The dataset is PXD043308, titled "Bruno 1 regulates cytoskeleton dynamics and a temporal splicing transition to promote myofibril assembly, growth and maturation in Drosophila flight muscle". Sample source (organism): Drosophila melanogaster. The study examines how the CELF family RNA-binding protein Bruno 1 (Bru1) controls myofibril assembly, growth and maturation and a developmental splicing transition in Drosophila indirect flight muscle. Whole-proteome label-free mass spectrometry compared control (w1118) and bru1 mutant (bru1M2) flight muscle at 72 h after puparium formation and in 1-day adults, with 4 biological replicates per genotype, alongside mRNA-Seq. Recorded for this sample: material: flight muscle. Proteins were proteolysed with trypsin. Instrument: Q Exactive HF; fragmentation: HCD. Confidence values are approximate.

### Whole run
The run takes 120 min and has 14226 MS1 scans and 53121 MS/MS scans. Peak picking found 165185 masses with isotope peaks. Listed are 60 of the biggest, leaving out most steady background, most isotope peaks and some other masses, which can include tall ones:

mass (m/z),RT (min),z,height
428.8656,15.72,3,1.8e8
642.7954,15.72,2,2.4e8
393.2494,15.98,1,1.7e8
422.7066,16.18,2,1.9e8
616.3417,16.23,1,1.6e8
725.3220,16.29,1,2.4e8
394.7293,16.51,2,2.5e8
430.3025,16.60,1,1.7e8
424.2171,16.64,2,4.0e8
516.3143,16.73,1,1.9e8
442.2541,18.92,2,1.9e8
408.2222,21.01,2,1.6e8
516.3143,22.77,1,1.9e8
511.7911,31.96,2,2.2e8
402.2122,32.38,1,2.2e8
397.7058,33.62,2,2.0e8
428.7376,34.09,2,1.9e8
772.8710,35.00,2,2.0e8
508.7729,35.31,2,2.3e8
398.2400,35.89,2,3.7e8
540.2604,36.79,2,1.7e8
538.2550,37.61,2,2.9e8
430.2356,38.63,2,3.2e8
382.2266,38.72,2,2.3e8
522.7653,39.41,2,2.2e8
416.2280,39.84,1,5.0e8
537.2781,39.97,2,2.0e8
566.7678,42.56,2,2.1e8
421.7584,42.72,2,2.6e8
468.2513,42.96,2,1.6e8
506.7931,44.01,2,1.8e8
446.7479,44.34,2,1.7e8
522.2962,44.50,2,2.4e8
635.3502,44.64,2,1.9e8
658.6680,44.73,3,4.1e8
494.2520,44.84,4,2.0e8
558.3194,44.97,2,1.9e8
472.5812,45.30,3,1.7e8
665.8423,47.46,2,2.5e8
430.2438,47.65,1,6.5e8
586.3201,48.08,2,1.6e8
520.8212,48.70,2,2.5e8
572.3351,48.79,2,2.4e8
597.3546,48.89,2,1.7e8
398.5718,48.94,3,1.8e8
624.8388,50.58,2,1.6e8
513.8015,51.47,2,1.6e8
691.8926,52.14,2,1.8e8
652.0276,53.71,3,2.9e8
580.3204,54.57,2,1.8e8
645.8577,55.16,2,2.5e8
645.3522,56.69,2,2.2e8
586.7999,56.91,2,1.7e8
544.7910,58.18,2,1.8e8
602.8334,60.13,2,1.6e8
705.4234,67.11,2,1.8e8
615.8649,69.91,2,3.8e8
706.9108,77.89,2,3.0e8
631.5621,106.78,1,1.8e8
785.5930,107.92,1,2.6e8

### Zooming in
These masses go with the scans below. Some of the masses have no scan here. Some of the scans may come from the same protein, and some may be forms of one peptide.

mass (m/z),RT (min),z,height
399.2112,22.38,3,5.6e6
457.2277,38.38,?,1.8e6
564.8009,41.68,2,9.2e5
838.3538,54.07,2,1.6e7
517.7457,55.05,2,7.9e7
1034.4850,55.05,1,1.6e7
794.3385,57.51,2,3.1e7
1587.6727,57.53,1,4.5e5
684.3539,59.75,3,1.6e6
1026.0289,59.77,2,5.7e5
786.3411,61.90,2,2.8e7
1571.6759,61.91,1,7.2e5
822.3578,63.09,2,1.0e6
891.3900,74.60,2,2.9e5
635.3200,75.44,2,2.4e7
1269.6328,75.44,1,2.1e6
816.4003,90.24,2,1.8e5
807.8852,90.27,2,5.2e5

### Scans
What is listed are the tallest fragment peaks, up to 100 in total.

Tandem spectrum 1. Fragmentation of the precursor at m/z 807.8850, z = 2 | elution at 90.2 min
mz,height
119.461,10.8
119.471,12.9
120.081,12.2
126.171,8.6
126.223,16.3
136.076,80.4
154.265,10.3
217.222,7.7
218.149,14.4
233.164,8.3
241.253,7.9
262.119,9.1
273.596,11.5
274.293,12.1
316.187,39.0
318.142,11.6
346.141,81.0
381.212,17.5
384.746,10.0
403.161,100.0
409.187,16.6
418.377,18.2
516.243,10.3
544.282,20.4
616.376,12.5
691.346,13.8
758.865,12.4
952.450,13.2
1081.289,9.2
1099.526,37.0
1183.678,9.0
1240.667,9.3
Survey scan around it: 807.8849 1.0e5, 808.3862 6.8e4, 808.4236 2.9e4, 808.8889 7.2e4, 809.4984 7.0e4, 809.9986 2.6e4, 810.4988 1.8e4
Peak identities: 218.15 is y2 +AK | 381.21 is y3 +Y | 544.28 is y4 +Y | 691.35 is y5 +F | 952.45 is y7 +NF | 1099.53 is y8 +F | 346.14 is b3 +(-17.03)-QAY | 403.16 is b4 +G | 516.24 is b5 +L | 318.14 is a3 | 262.12 is FN internal | 409.19 is FNF internal | 120.08 is Imm-F | 136.08 is Imm-Y
Ranked matches: {"(-17.03)-QAYGLFNFFYYAK": "99%"}

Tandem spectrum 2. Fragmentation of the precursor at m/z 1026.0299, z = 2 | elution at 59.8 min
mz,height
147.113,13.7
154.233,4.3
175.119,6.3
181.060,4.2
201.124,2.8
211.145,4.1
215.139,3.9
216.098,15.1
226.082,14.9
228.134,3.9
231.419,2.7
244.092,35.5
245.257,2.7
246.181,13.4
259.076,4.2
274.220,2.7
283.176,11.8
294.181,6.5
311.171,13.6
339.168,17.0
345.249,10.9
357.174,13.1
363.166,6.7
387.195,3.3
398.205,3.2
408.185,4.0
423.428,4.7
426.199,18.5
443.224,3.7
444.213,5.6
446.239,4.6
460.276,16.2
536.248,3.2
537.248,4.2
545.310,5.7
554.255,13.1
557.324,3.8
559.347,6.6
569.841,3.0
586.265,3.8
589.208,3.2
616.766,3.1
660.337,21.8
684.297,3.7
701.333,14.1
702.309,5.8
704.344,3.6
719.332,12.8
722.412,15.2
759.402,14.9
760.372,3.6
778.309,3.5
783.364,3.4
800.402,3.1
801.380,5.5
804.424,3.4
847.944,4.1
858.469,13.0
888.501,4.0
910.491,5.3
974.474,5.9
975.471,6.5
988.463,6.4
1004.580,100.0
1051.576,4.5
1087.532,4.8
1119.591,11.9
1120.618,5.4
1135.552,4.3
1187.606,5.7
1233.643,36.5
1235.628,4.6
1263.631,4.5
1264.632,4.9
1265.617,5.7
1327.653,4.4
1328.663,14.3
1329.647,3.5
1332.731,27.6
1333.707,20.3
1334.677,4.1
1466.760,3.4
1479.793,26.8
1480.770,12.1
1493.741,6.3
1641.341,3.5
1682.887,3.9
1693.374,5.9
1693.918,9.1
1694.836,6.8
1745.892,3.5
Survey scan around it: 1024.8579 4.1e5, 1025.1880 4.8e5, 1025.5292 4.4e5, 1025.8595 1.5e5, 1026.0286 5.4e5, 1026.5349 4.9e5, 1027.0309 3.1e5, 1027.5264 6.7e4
Peak identities: 147.11 is y1 +K | 246.18 is y2 +V | 345.25 is y3 +V | 460.28 is y4 +D | 559.35 is y5 +V | 722.41 is y6 +Y | 1004.58 is y8 +PK(+57.02) | 1119.59 is y9 +D | 1233.64 is y10 +N | 1332.73 is y11 +V | 1479.79 is y12 +F | 804.42 is y13++ +Q | 847.94 is y14++ +S | 244.09 is b2 +EN | 357.17 is b3 +L | 444.21 is b4 +S | 719.33 is b6 +QF | 1329.65 is b11 | 226.08 is b2-H2O | 339.17 is b3-H2O | 426.20 is b4-H2O | 554.26 is b5-H2O | 701.33 is b6-H2O | 702.31 is b6-NH3 | 800.40 is b7-H2O | 801.38 is b7-NH3 | 216.10 is a2 | 201.12 is LS internal | 228.13 is NL internal | 283.18 is PK(+57.02) internal | 363.17 is SQF internal | 398.21 is DPK(+57.02) internal | 443.22 is NLSQ internal | 446.24 is PK(+57.02)Y internal | 545.31 is PK(+57.02)YV internal | 660.34 is PK(+57.02)YVD internal | 759.40 is PK(+57.02)YVDV internal
Ranked matches: {"ENLSQFVNDPK(+57.02)YVDVVK": "75%", "something else": "25%"}

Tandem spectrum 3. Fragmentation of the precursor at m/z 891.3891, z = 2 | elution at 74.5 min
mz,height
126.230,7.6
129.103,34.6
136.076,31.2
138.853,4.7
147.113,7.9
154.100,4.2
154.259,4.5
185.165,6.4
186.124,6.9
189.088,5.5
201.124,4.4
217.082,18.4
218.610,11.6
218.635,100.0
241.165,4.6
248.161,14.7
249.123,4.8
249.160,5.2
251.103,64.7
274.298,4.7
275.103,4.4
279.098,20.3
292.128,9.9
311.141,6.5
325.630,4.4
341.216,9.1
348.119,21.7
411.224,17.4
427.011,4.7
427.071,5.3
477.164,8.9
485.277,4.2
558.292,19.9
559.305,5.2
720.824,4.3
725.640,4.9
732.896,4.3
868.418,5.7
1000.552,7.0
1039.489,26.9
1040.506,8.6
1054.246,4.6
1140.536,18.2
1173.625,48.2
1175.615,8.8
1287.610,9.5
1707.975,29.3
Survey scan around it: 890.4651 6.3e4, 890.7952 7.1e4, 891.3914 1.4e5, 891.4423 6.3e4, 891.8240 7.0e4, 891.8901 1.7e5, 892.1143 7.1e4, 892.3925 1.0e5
Peak identities: 147.11 is y1 +K | 248.16 is y2 +T | 411.22 is y3 +Y | 558.29 is y4 +F | 868.42 is y6 +FY | 1039.49 is y8 +GN | 1140.54 is y9 +T | 1287.61 is y10 +F | 279.10 is b2 +DY | 129.10 is y1-H2O | 348.12 is b3-H2O | 477.16 is b4-H2O | 251.10 is a2 | 136.08 is Imm-Y
Ranked matches: {"DYSEFTGNFYFYTK": "99%"}

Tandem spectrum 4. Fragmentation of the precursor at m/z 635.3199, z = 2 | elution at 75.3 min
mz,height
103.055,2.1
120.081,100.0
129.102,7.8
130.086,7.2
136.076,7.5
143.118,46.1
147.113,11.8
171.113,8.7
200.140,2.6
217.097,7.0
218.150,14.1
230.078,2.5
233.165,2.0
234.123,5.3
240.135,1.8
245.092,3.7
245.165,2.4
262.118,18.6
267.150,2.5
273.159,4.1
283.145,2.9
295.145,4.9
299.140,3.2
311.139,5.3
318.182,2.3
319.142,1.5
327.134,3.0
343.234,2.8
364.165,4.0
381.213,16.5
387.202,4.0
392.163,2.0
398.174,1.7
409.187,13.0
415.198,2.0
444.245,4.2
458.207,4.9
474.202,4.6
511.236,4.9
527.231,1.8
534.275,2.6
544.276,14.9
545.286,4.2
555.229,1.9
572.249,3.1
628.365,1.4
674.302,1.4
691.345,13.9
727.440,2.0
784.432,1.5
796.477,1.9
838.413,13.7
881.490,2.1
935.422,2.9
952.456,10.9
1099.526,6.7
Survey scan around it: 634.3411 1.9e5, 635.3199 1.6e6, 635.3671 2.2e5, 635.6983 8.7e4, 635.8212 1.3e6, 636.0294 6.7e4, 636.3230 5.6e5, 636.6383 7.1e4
Against scan 1, this peptide measures about 345.13 Da lighter. The peaks in common include that scan's y2, y3, y4, y5, y7 and y8. Moved by the same mass: that scan's b5 to 171.11 (b2 here).
Peak identities: 147.11 is y1 +K | 218.15 is y2 +A | 381.21 is y3 +Y | 544.28 is y4 +Y | 691.35 is y5 +F | 838.41 is y6 +F | 952.46 is y7 +N | 1099.53 is y8 +F | 171.11 is b2 +GL | 318.18 is b3 +F | 129.10 is y1-H2O | 130.09 is y1-NH3 | 200.14 is y2-H2O | 935.42 is y7-NH3 | 415.20 is b4-NH3 | 143.12 is a2 | 234.12 is FN-CO internal | 262.12 is FN internal | 267.15 is FF-CO internal | 283.15 is FY-CO internal | 295.15 is FF internal | 299.14 is YY-CO internal | 311.14 is FY internal | 327.13 is YY internal | 398.17 is YYA internal | 409.19 is FNF internal | 458.21 is FFY internal | 474.20 is FYY internal | 572.25 is NFFY internal | 120.08 is Imm-F | 136.08 is Imm-Y
Ranked matches: {"GLFNFFYYAK": "99%"}

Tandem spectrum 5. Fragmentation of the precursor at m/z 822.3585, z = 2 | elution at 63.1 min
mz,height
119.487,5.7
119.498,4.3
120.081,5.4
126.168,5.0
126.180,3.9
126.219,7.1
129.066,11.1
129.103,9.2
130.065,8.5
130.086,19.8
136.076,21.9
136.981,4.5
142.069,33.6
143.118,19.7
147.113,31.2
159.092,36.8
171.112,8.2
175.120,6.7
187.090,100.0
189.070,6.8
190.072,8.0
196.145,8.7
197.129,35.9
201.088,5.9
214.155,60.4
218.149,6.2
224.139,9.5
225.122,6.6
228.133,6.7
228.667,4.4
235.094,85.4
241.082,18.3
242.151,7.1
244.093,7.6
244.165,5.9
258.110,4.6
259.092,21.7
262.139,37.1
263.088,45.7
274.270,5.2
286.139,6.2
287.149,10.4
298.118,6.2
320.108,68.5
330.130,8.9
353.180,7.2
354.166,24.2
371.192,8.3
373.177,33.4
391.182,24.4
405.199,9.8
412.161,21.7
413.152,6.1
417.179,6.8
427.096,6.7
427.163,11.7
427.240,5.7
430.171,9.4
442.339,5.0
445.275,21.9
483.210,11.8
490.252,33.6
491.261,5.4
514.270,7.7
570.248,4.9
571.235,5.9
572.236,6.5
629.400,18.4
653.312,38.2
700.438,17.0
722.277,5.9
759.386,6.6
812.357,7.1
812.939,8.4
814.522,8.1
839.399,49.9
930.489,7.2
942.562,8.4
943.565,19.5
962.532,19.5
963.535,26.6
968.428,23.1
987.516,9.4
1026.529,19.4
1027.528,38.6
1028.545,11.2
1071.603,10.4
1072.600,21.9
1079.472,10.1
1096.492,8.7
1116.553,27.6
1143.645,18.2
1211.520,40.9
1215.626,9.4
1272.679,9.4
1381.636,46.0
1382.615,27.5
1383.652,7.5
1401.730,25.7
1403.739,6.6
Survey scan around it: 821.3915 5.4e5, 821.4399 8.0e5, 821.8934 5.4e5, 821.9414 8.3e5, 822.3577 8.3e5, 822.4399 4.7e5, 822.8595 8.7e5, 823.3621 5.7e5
Peak identities: 147.11 is y1 +K | 262.14 is y2 +D | 391.18 is y3 +E | 490.25 is y4 +V | 653.31 is y5 +Y | 839.40 is y6 +W | 968.43 is y7 +E | 1096.49 is y8 +Q | 1211.52 is y9 +D | 1381.64 is y11 +GL | 263.09 is b2 +MM | 320.11 is b3 +G | 129.10 is y1-H2O | 130.09 is y1-NH3 | 373.18 is y3-H2O | 1079.47 is y8-NH3 | 235.09 is a2 | 286.14 is GLD internal | 417.18 is MGLD internal | 136.08 is Imm-Y | 159.09 is Imm-W
Ranked matches: {"MMGLDQEWYVEDK": "99%"}

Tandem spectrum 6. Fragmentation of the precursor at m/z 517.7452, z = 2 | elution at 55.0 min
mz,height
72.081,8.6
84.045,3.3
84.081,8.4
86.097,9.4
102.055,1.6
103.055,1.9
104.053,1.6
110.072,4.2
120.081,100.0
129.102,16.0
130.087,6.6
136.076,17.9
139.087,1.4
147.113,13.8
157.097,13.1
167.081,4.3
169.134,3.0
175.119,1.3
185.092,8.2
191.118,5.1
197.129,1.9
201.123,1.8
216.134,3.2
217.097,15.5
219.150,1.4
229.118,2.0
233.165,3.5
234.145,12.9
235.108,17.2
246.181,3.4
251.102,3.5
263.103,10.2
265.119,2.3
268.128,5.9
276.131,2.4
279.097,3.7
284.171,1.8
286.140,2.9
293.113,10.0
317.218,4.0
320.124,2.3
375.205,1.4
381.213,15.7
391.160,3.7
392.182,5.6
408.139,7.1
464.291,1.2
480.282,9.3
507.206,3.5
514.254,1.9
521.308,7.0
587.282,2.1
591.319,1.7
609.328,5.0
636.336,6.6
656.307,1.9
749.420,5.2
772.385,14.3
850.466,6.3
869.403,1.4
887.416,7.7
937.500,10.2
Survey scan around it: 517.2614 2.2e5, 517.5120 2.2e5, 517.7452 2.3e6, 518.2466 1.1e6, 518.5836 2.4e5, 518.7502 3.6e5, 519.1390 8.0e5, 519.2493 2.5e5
Peak identities: 147.11 is y1 +K | 234.15 is y2 +S | 381.21 is y3 +F | 480.28 is y4 +V | 609.33 is y5 +E | 772.39 is y6 +Y | 887.42 is y7 +D | 263.10 is b2 +FD | 129.10 is y1-H2O | 130.09 is y1-NH3 | 216.13 is y2-H2O | 591.32 is y5-H2O | 869.40 is y7-H2O | 235.11 is a2 | 201.12 is EV-CO internal | 229.12 is EV internal | 251.10 is DY-CO internal | 265.12 is YE-CO internal | 279.10 is DY internal | 293.11 is YE internal | 392.18 is YEV internal | 408.14 is DYE internal | 507.21 is DYEV internal | 72.08 is Imm-V | 84.05 is Imm-E-H2O | 84.08 is Imm-K-NH3 | 102.06 is Imm-E | 120.08 is Imm-F | 136.08 is Imm-Y
Ranked matches: {"FDYEVFSK": "99%"}

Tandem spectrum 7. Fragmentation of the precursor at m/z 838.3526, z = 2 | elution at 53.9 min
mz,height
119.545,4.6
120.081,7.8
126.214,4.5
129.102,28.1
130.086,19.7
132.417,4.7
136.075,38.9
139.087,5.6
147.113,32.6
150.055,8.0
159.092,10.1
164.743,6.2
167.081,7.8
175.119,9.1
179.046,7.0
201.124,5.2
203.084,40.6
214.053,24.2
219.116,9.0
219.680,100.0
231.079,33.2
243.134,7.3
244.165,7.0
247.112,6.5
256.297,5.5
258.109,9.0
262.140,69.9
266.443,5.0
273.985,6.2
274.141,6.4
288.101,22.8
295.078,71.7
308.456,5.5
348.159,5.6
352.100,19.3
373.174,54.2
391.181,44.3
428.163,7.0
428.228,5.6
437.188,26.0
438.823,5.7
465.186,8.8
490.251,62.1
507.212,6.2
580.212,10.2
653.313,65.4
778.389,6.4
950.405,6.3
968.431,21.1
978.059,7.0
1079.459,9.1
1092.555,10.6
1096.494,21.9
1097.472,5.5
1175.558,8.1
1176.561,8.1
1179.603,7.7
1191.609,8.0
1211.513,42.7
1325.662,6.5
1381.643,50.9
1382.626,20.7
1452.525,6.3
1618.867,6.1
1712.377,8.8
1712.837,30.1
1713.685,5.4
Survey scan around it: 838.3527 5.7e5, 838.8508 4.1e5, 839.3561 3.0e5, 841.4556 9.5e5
Compared with scan 5, this peptide measures about 31.99 Da heavier. Shared peaks include that scan's y1, y2, y3, y4, y5, y7, y8 and y9. Moved by the same mass: that scan's b2 to 295.08, b3 to 352.10.
Peak identities: 147.11 is y1 +K | 262.14 is y2 +D | 391.18 is y3 +E | 490.25 is y4 +V | 653.31 is y5 +Y | 968.43 is y7 +EW | 1096.49 is y8 +Q | 1211.51 is y9 +D | 295.08 is b2 +M(+15.99)M(+15.99) | 352.10 is b3 +G | 465.19 is b4 +L | 580.21 is b5 +D | 129.10 is y1-H2O | 130.09 is y1-NH3 | 373.17 is y3-H2O | 1079.46 is y8-NH3 | 231.08 is b2-CH4SO | 288.10 is b3-CH4SO | 437.19 is a4 | 258.11 is QE internal | 507.21 is YVED internal | 136.08 is Imm-Y | 159.09 is Imm-W
Ranked matches: {"M(+15.99)M(+15.99)GLDQEWYVEDK": "99%"}

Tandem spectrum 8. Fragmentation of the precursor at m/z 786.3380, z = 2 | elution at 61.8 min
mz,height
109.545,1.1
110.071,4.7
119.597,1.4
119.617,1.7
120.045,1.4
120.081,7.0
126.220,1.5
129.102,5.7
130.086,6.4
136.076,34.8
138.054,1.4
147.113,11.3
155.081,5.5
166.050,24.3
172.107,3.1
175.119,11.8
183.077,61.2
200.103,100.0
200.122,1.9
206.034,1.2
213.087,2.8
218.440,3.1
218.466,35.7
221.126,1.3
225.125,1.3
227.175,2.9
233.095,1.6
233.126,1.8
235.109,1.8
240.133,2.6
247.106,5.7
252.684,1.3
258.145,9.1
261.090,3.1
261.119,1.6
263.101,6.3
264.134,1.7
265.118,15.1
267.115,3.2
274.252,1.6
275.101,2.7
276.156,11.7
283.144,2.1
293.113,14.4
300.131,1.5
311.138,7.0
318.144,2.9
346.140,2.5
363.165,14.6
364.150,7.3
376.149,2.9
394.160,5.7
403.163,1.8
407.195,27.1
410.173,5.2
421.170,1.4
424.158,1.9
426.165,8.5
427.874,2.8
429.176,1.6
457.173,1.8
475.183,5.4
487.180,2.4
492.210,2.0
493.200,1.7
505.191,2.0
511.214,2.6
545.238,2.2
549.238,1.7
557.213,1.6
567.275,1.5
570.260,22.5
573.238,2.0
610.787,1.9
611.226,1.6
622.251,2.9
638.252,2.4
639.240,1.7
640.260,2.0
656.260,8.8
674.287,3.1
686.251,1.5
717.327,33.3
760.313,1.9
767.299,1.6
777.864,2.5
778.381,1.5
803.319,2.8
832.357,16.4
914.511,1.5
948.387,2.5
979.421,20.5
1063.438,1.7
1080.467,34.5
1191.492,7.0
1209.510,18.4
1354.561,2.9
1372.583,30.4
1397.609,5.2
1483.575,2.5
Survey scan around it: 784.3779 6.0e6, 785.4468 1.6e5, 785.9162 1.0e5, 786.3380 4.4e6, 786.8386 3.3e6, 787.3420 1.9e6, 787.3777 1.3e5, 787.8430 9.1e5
Peak identities: 147.11 is y1 +K | 276.16 is y2 +E | 407.20 is y3 +M | 570.26 is y4 +Y | 717.33 is y5 +F | 832.36 is y6 +D | 979.42 is y7 +F | 1080.47 is y8 +T | 1209.51 is y9 +E | 1372.58 is y10 +Y | 200.10 is b2 +AQ | 363.17 is b3 +Y | 492.21 is b4 +E | 129.10 is y1-H2O | 130.09 is y1-NH3 | 258.15 is y2-H2O | 1063.44 is y8-NH3 | 1191.49 is y9-H2O | 1354.56 is y10-H2O | 183.08 is b2-NH3 | 346.14 is b3-NH3 | 475.18 is b4-NH3 | 172.11 is a2 | 233.10 is ME-CO internal | 235.11 is FD-CO internal | 261.09 is ME internal | 263.10 is FD internal | 265.12 is YE-CO internal | 275.10 is YE-H2O internal | 283.14 is FY-CO internal | 293.11 is YE internal | 311.14 is FY internal | 364.15 is TFD internal | 376.15 is YET-H2O internal | 394.16 is YET internal | 403.16 is QYE-H2O internal | 410.17 is FDF internal | 421.17 is QYE internal | 426.17 is DFY internal | 573.24 is FDFY internal | 120.08 is Imm-F | 136.08 is Imm-Y
Ranked matches: {"AQYETFDFYMEK": "99%"}

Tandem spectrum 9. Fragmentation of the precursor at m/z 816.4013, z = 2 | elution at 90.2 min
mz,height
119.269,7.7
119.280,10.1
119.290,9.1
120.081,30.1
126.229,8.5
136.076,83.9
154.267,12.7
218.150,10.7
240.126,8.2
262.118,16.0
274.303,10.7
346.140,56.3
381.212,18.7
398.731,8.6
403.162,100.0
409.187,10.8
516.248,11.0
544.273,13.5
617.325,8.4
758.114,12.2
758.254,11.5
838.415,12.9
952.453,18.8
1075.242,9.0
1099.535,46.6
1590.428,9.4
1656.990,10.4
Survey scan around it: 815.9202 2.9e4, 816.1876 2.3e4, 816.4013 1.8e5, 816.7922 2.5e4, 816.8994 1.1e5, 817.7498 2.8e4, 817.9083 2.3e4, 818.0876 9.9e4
Compared with scan 1, the neutral mass is about 17.03 Da heavier. Shared peaks include scan 1's y2, y3, y4, y7 and y8.
Peak identities: 218.15 is y2 +AK | 381.21 is y3 +Y | 544.27 is y4 +Y | 838.42 is y6 +FF | 952.45 is y7 +N | 1099.54 is y8 +F | 346.14 is b3-NH3 | 403.16 is b4-NH3 | 516.25 is b5-NH3 | 262.12 is FN internal | 409.19 is FNF internal | 120.08 is Imm-F | 136.08 is Imm-Y
Ranked matches: {"QAYGLFNFFYYAK": "99%"}

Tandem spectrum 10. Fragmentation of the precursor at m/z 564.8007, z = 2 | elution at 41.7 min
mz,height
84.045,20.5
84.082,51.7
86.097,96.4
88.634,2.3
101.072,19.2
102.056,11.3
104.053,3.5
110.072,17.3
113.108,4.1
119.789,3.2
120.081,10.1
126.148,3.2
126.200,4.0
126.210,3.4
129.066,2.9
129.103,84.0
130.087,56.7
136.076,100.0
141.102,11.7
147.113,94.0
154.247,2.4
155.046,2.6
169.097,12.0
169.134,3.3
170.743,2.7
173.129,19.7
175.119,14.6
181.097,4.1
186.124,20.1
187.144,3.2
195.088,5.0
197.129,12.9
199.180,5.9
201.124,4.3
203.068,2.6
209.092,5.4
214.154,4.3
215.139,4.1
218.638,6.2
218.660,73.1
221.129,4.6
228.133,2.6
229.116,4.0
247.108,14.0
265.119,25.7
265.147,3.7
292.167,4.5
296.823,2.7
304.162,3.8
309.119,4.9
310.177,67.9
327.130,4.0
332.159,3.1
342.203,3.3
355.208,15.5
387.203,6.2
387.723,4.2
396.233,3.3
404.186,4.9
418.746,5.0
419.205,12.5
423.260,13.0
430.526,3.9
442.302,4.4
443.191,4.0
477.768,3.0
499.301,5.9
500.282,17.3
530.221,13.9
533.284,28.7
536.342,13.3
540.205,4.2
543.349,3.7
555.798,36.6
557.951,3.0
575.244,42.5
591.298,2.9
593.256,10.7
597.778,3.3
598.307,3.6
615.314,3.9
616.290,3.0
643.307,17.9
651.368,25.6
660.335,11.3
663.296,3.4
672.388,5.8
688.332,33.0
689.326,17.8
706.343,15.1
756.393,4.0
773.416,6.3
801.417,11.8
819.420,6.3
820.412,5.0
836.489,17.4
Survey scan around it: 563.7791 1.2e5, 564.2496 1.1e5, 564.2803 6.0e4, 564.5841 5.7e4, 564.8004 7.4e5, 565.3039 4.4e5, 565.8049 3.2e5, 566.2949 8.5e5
Peak identities: 147.11 is y1 +K | 310.18 is y2 +Y | 423.26 is y3 +L | 536.34 is y4 +I | 651.37 is y5 +D | 836.49 is y6 +K(+57.02) | 418.75 is y6++ | 500.28 is y7++ +Y | 593.26 is b4 | 706.34 is b5 +I | 819.42 is b6 +L | 129.10 is y1-H2O | 130.09 is y1-NH3 | 292.17 is y2-H2O | 575.24 is b4-H2O | 688.33 is b5-H2O | 689.33 is b5-NH3 | 801.42 is b6-H2O | 102.06 is a1 | 265.12 is a2 | 555.80 is p-H2O++ | 201.12 is DI-CO internal | 229.12 is DI internal | 342.20 is DIL internal | 84.05 is Imm-E-H2O | 84.08 is Imm-K-NH3 | 86.10 is Imm-L/I | 136.08 is Imm-Y
Ranked matches: {"EYK(+57.02)DILYK": "75%", "something else": "25%"}

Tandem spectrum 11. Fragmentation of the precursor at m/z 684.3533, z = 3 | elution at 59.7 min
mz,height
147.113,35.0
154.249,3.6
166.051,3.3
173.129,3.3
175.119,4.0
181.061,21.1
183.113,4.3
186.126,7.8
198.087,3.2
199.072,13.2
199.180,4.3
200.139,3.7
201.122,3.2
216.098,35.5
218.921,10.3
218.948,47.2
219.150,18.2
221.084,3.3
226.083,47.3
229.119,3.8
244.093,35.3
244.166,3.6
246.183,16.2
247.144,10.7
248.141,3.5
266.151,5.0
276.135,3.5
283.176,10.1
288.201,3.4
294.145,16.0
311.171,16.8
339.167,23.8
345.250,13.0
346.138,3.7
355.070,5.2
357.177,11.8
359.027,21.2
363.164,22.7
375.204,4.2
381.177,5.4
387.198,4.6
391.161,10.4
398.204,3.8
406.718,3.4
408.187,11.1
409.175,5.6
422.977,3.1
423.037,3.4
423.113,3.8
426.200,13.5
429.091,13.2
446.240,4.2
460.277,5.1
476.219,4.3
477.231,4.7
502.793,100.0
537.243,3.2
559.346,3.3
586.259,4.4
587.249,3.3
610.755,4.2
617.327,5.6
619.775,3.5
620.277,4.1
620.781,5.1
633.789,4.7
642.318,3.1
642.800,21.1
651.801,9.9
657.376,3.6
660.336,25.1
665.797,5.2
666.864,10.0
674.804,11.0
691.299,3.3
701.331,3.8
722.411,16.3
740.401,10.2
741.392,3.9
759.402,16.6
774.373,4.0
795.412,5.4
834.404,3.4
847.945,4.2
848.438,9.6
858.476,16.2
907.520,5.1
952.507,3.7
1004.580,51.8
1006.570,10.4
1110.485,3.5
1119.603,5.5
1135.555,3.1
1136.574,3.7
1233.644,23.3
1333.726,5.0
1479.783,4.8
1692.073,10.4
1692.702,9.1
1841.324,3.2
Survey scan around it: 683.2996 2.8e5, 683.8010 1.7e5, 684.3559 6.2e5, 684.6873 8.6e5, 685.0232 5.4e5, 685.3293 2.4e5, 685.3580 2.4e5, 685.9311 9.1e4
Peak identities: 147.11 is y1 +K | 246.18 is y2 +V | 345.25 is y3 +V | 173.13 is y3++ | 460.28 is y4 +D | 559.35 is y5 +V | 722.41 is y6 +Y | 907.52 is y7 +K(+57.02) | 1004.58 is y8 +P | 502.79 is y8++ | 1119.60 is y9 +D | 1233.64 is y10 +N | 617.33 is y10++ | 666.86 is y11++ +V | 1479.78 is y12 +F | 740.40 is y12++ | 847.95 is y14++ +SQ | 244.09 is b2 +EN | 357.18 is b3 +L | 952.51 is y16-H2O++ | 226.08 is b2-H2O | 339.17 is b3-H2O | 426.20 is b4-H2O | 701.33 is b6-H2O | 216.10 is a2 | 183.11 is LS-H2O internal | 201.12 is LS internal | 219.15 is FV-CO internal | 247.14 is FV internal | 248.14 is QF-CO internal | 276.14 is QF internal | 283.18 is PK(+57.02) internal | 363.16 is SQF internal | 375.20 is QFV internal | 398.20 is DPK(+57.02) internal | 446.24 is PK(+57.02)Y internal | 477.23 is YVDV internal | 660.34 is PK(+57.02)YVD internal | 759.40 is PK(+57.02)YVDV internal
Ranked matches: {"ENLSQFVNDPK(+57.02)YVDVVK": "90%"}

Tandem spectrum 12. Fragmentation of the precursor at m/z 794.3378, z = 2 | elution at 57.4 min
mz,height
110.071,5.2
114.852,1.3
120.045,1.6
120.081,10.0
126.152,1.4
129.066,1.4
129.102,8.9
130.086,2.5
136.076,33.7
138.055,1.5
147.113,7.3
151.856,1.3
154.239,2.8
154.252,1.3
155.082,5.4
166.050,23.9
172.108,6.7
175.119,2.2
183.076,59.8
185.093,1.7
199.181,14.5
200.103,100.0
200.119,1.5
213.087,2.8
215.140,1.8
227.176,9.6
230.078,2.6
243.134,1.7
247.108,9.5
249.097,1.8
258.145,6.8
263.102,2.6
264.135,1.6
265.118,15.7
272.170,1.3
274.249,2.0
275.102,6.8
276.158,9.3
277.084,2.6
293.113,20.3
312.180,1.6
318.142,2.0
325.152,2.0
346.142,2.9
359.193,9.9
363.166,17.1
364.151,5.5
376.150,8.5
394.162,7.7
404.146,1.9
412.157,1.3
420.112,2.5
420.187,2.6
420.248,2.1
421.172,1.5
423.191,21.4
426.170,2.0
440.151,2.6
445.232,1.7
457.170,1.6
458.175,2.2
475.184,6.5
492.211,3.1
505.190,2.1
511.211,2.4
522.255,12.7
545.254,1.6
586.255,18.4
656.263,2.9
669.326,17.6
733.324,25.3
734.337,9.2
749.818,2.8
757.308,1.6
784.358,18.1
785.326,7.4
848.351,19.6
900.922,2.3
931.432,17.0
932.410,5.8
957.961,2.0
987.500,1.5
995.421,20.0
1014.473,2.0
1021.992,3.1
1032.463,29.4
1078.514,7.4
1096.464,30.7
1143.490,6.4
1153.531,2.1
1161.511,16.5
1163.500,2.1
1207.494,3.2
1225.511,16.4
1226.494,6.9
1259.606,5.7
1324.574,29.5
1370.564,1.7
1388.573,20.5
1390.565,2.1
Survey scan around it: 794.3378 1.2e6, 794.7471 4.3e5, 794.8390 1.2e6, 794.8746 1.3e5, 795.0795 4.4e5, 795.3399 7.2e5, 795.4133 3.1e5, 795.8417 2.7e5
Compared with scan 8, this peptide measures about 16.00 Da heavier. The peaks in common include that scan's b2, b3, b4, y1 and y2. Moved by the same mass: that scan's y3 to 423.19, y4 to 586.26, y5 to 733.32, y6 to 848.35, y7 to 995.42.
Peak identities: 147.11 is y1 +K | 276.16 is y2 +E | 423.19 is y3 +M(+15.99) | 586.26 is y4 +Y | 733.32 is y5 +F | 848.35 is y6 +D | 995.42 is y7 +F | 1096.46 is y8 +T | 1225.51 is y9 +E | 1388.57 is y10 +Y | 200.10 is b2 +AQ | 363.17 is b3 +Y | 492.21 is b4 +E | 129.10 is y1-H2O | 130.09 is y1-NH3 | 258.15 is y2-H2O | 359.19 is y3-CH4SO | 522.26 is y4-CH4SO | 669.33 is y5-CH4SO | 784.36 is y6-CH4SO | 1032.46 is y8-CH4SO | 1161.51 is y9-CH4SO | 1207.49 is y9-H2O | 1324.57 is y10-CH4SO | 1370.56 is y10-H2O | 749.82 is y11-H2O++ | 183.08 is b2-NH3 | 346.14 is b3-NH3 | 475.18 is b4-NH3 | 172.11 is a2 | 785.33 is p-H2O++ | 263.10 is FD internal | 265.12 is YE-CO internal | 275.10 is YE-H2O internal | 277.08 is M(+15.99)E internal | 293.11 is YE internal | 364.15 is TFD internal | 376.15 is YET-H2O internal | 394.16 is YET internal | 421.17 is QYE internal | 426.17 is DFY internal | 440.15 is YM(+15.99)E internal | 458.18 is FYM(+15.99) internal | 120.08 is Imm-F | 136.08 is Imm-Y
Ranked matches: {"AQYETFDFYM(+15.99)EK": "99%"}

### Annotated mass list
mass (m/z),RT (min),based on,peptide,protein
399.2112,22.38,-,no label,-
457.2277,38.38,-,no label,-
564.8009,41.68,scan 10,EYK(+57.02)DILYK (uncertain),"Lsp1gamma, if the peptide is right"
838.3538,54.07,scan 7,M(+15.99)M(+15.99)GLDQEWYVEDK,Lsp1gamma
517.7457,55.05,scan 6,FDYEVFSK,Lsp1gamma
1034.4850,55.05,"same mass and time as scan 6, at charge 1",FDYEVFSK,Lsp1gamma
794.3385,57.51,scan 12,AQYETFDFYM(+15.99)EK,Lsp1gamma
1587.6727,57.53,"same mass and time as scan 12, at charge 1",AQYETFDFYM(+15.99)EK,Lsp1gamma
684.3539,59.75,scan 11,ENLSQFVNDPK(+57.02)YVDVVK,Lsp1gamma
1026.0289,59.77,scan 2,ENLSQFVNDPK(+57.02)YVDVVK (uncertain),"Lsp1gamma, if the peptide is right"
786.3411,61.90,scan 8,AQYETFDFYMEK,Lsp1gamma
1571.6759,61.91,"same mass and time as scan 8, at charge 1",AQYETFDFYMEK,Lsp1gamma
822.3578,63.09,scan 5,MMGLDQEWYVEDK,Lsp1gamma
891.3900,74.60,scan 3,DYSEFTGNFYFYTK,Lsp1gamma
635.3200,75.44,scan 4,GLFNFFYYAK,Lsp1gamma (or a close relative)
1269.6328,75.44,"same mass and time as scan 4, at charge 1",GLFNFFYYAK,Lsp1gamma (or a close relative)
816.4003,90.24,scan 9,QAYGLFNFFYYAK,Lsp1gamma
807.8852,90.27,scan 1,(-17.03)-QAYGLFNFFYYAK,Lsp1gamma

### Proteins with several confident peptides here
- Scans 1, 3, 4, 5, 6, 7, 8, 9, 11 and 12: 7 peptides of Larval serum protein 1 gamma chain (Lsp1gamma, P11997). These scans cover residues 66-77, 104-116, 179-186, 201-214, 224-236 and 241-257 of its 772 residues. 1 of the peptides could also come from a close relative. Scans 2 and 10 may belong here too.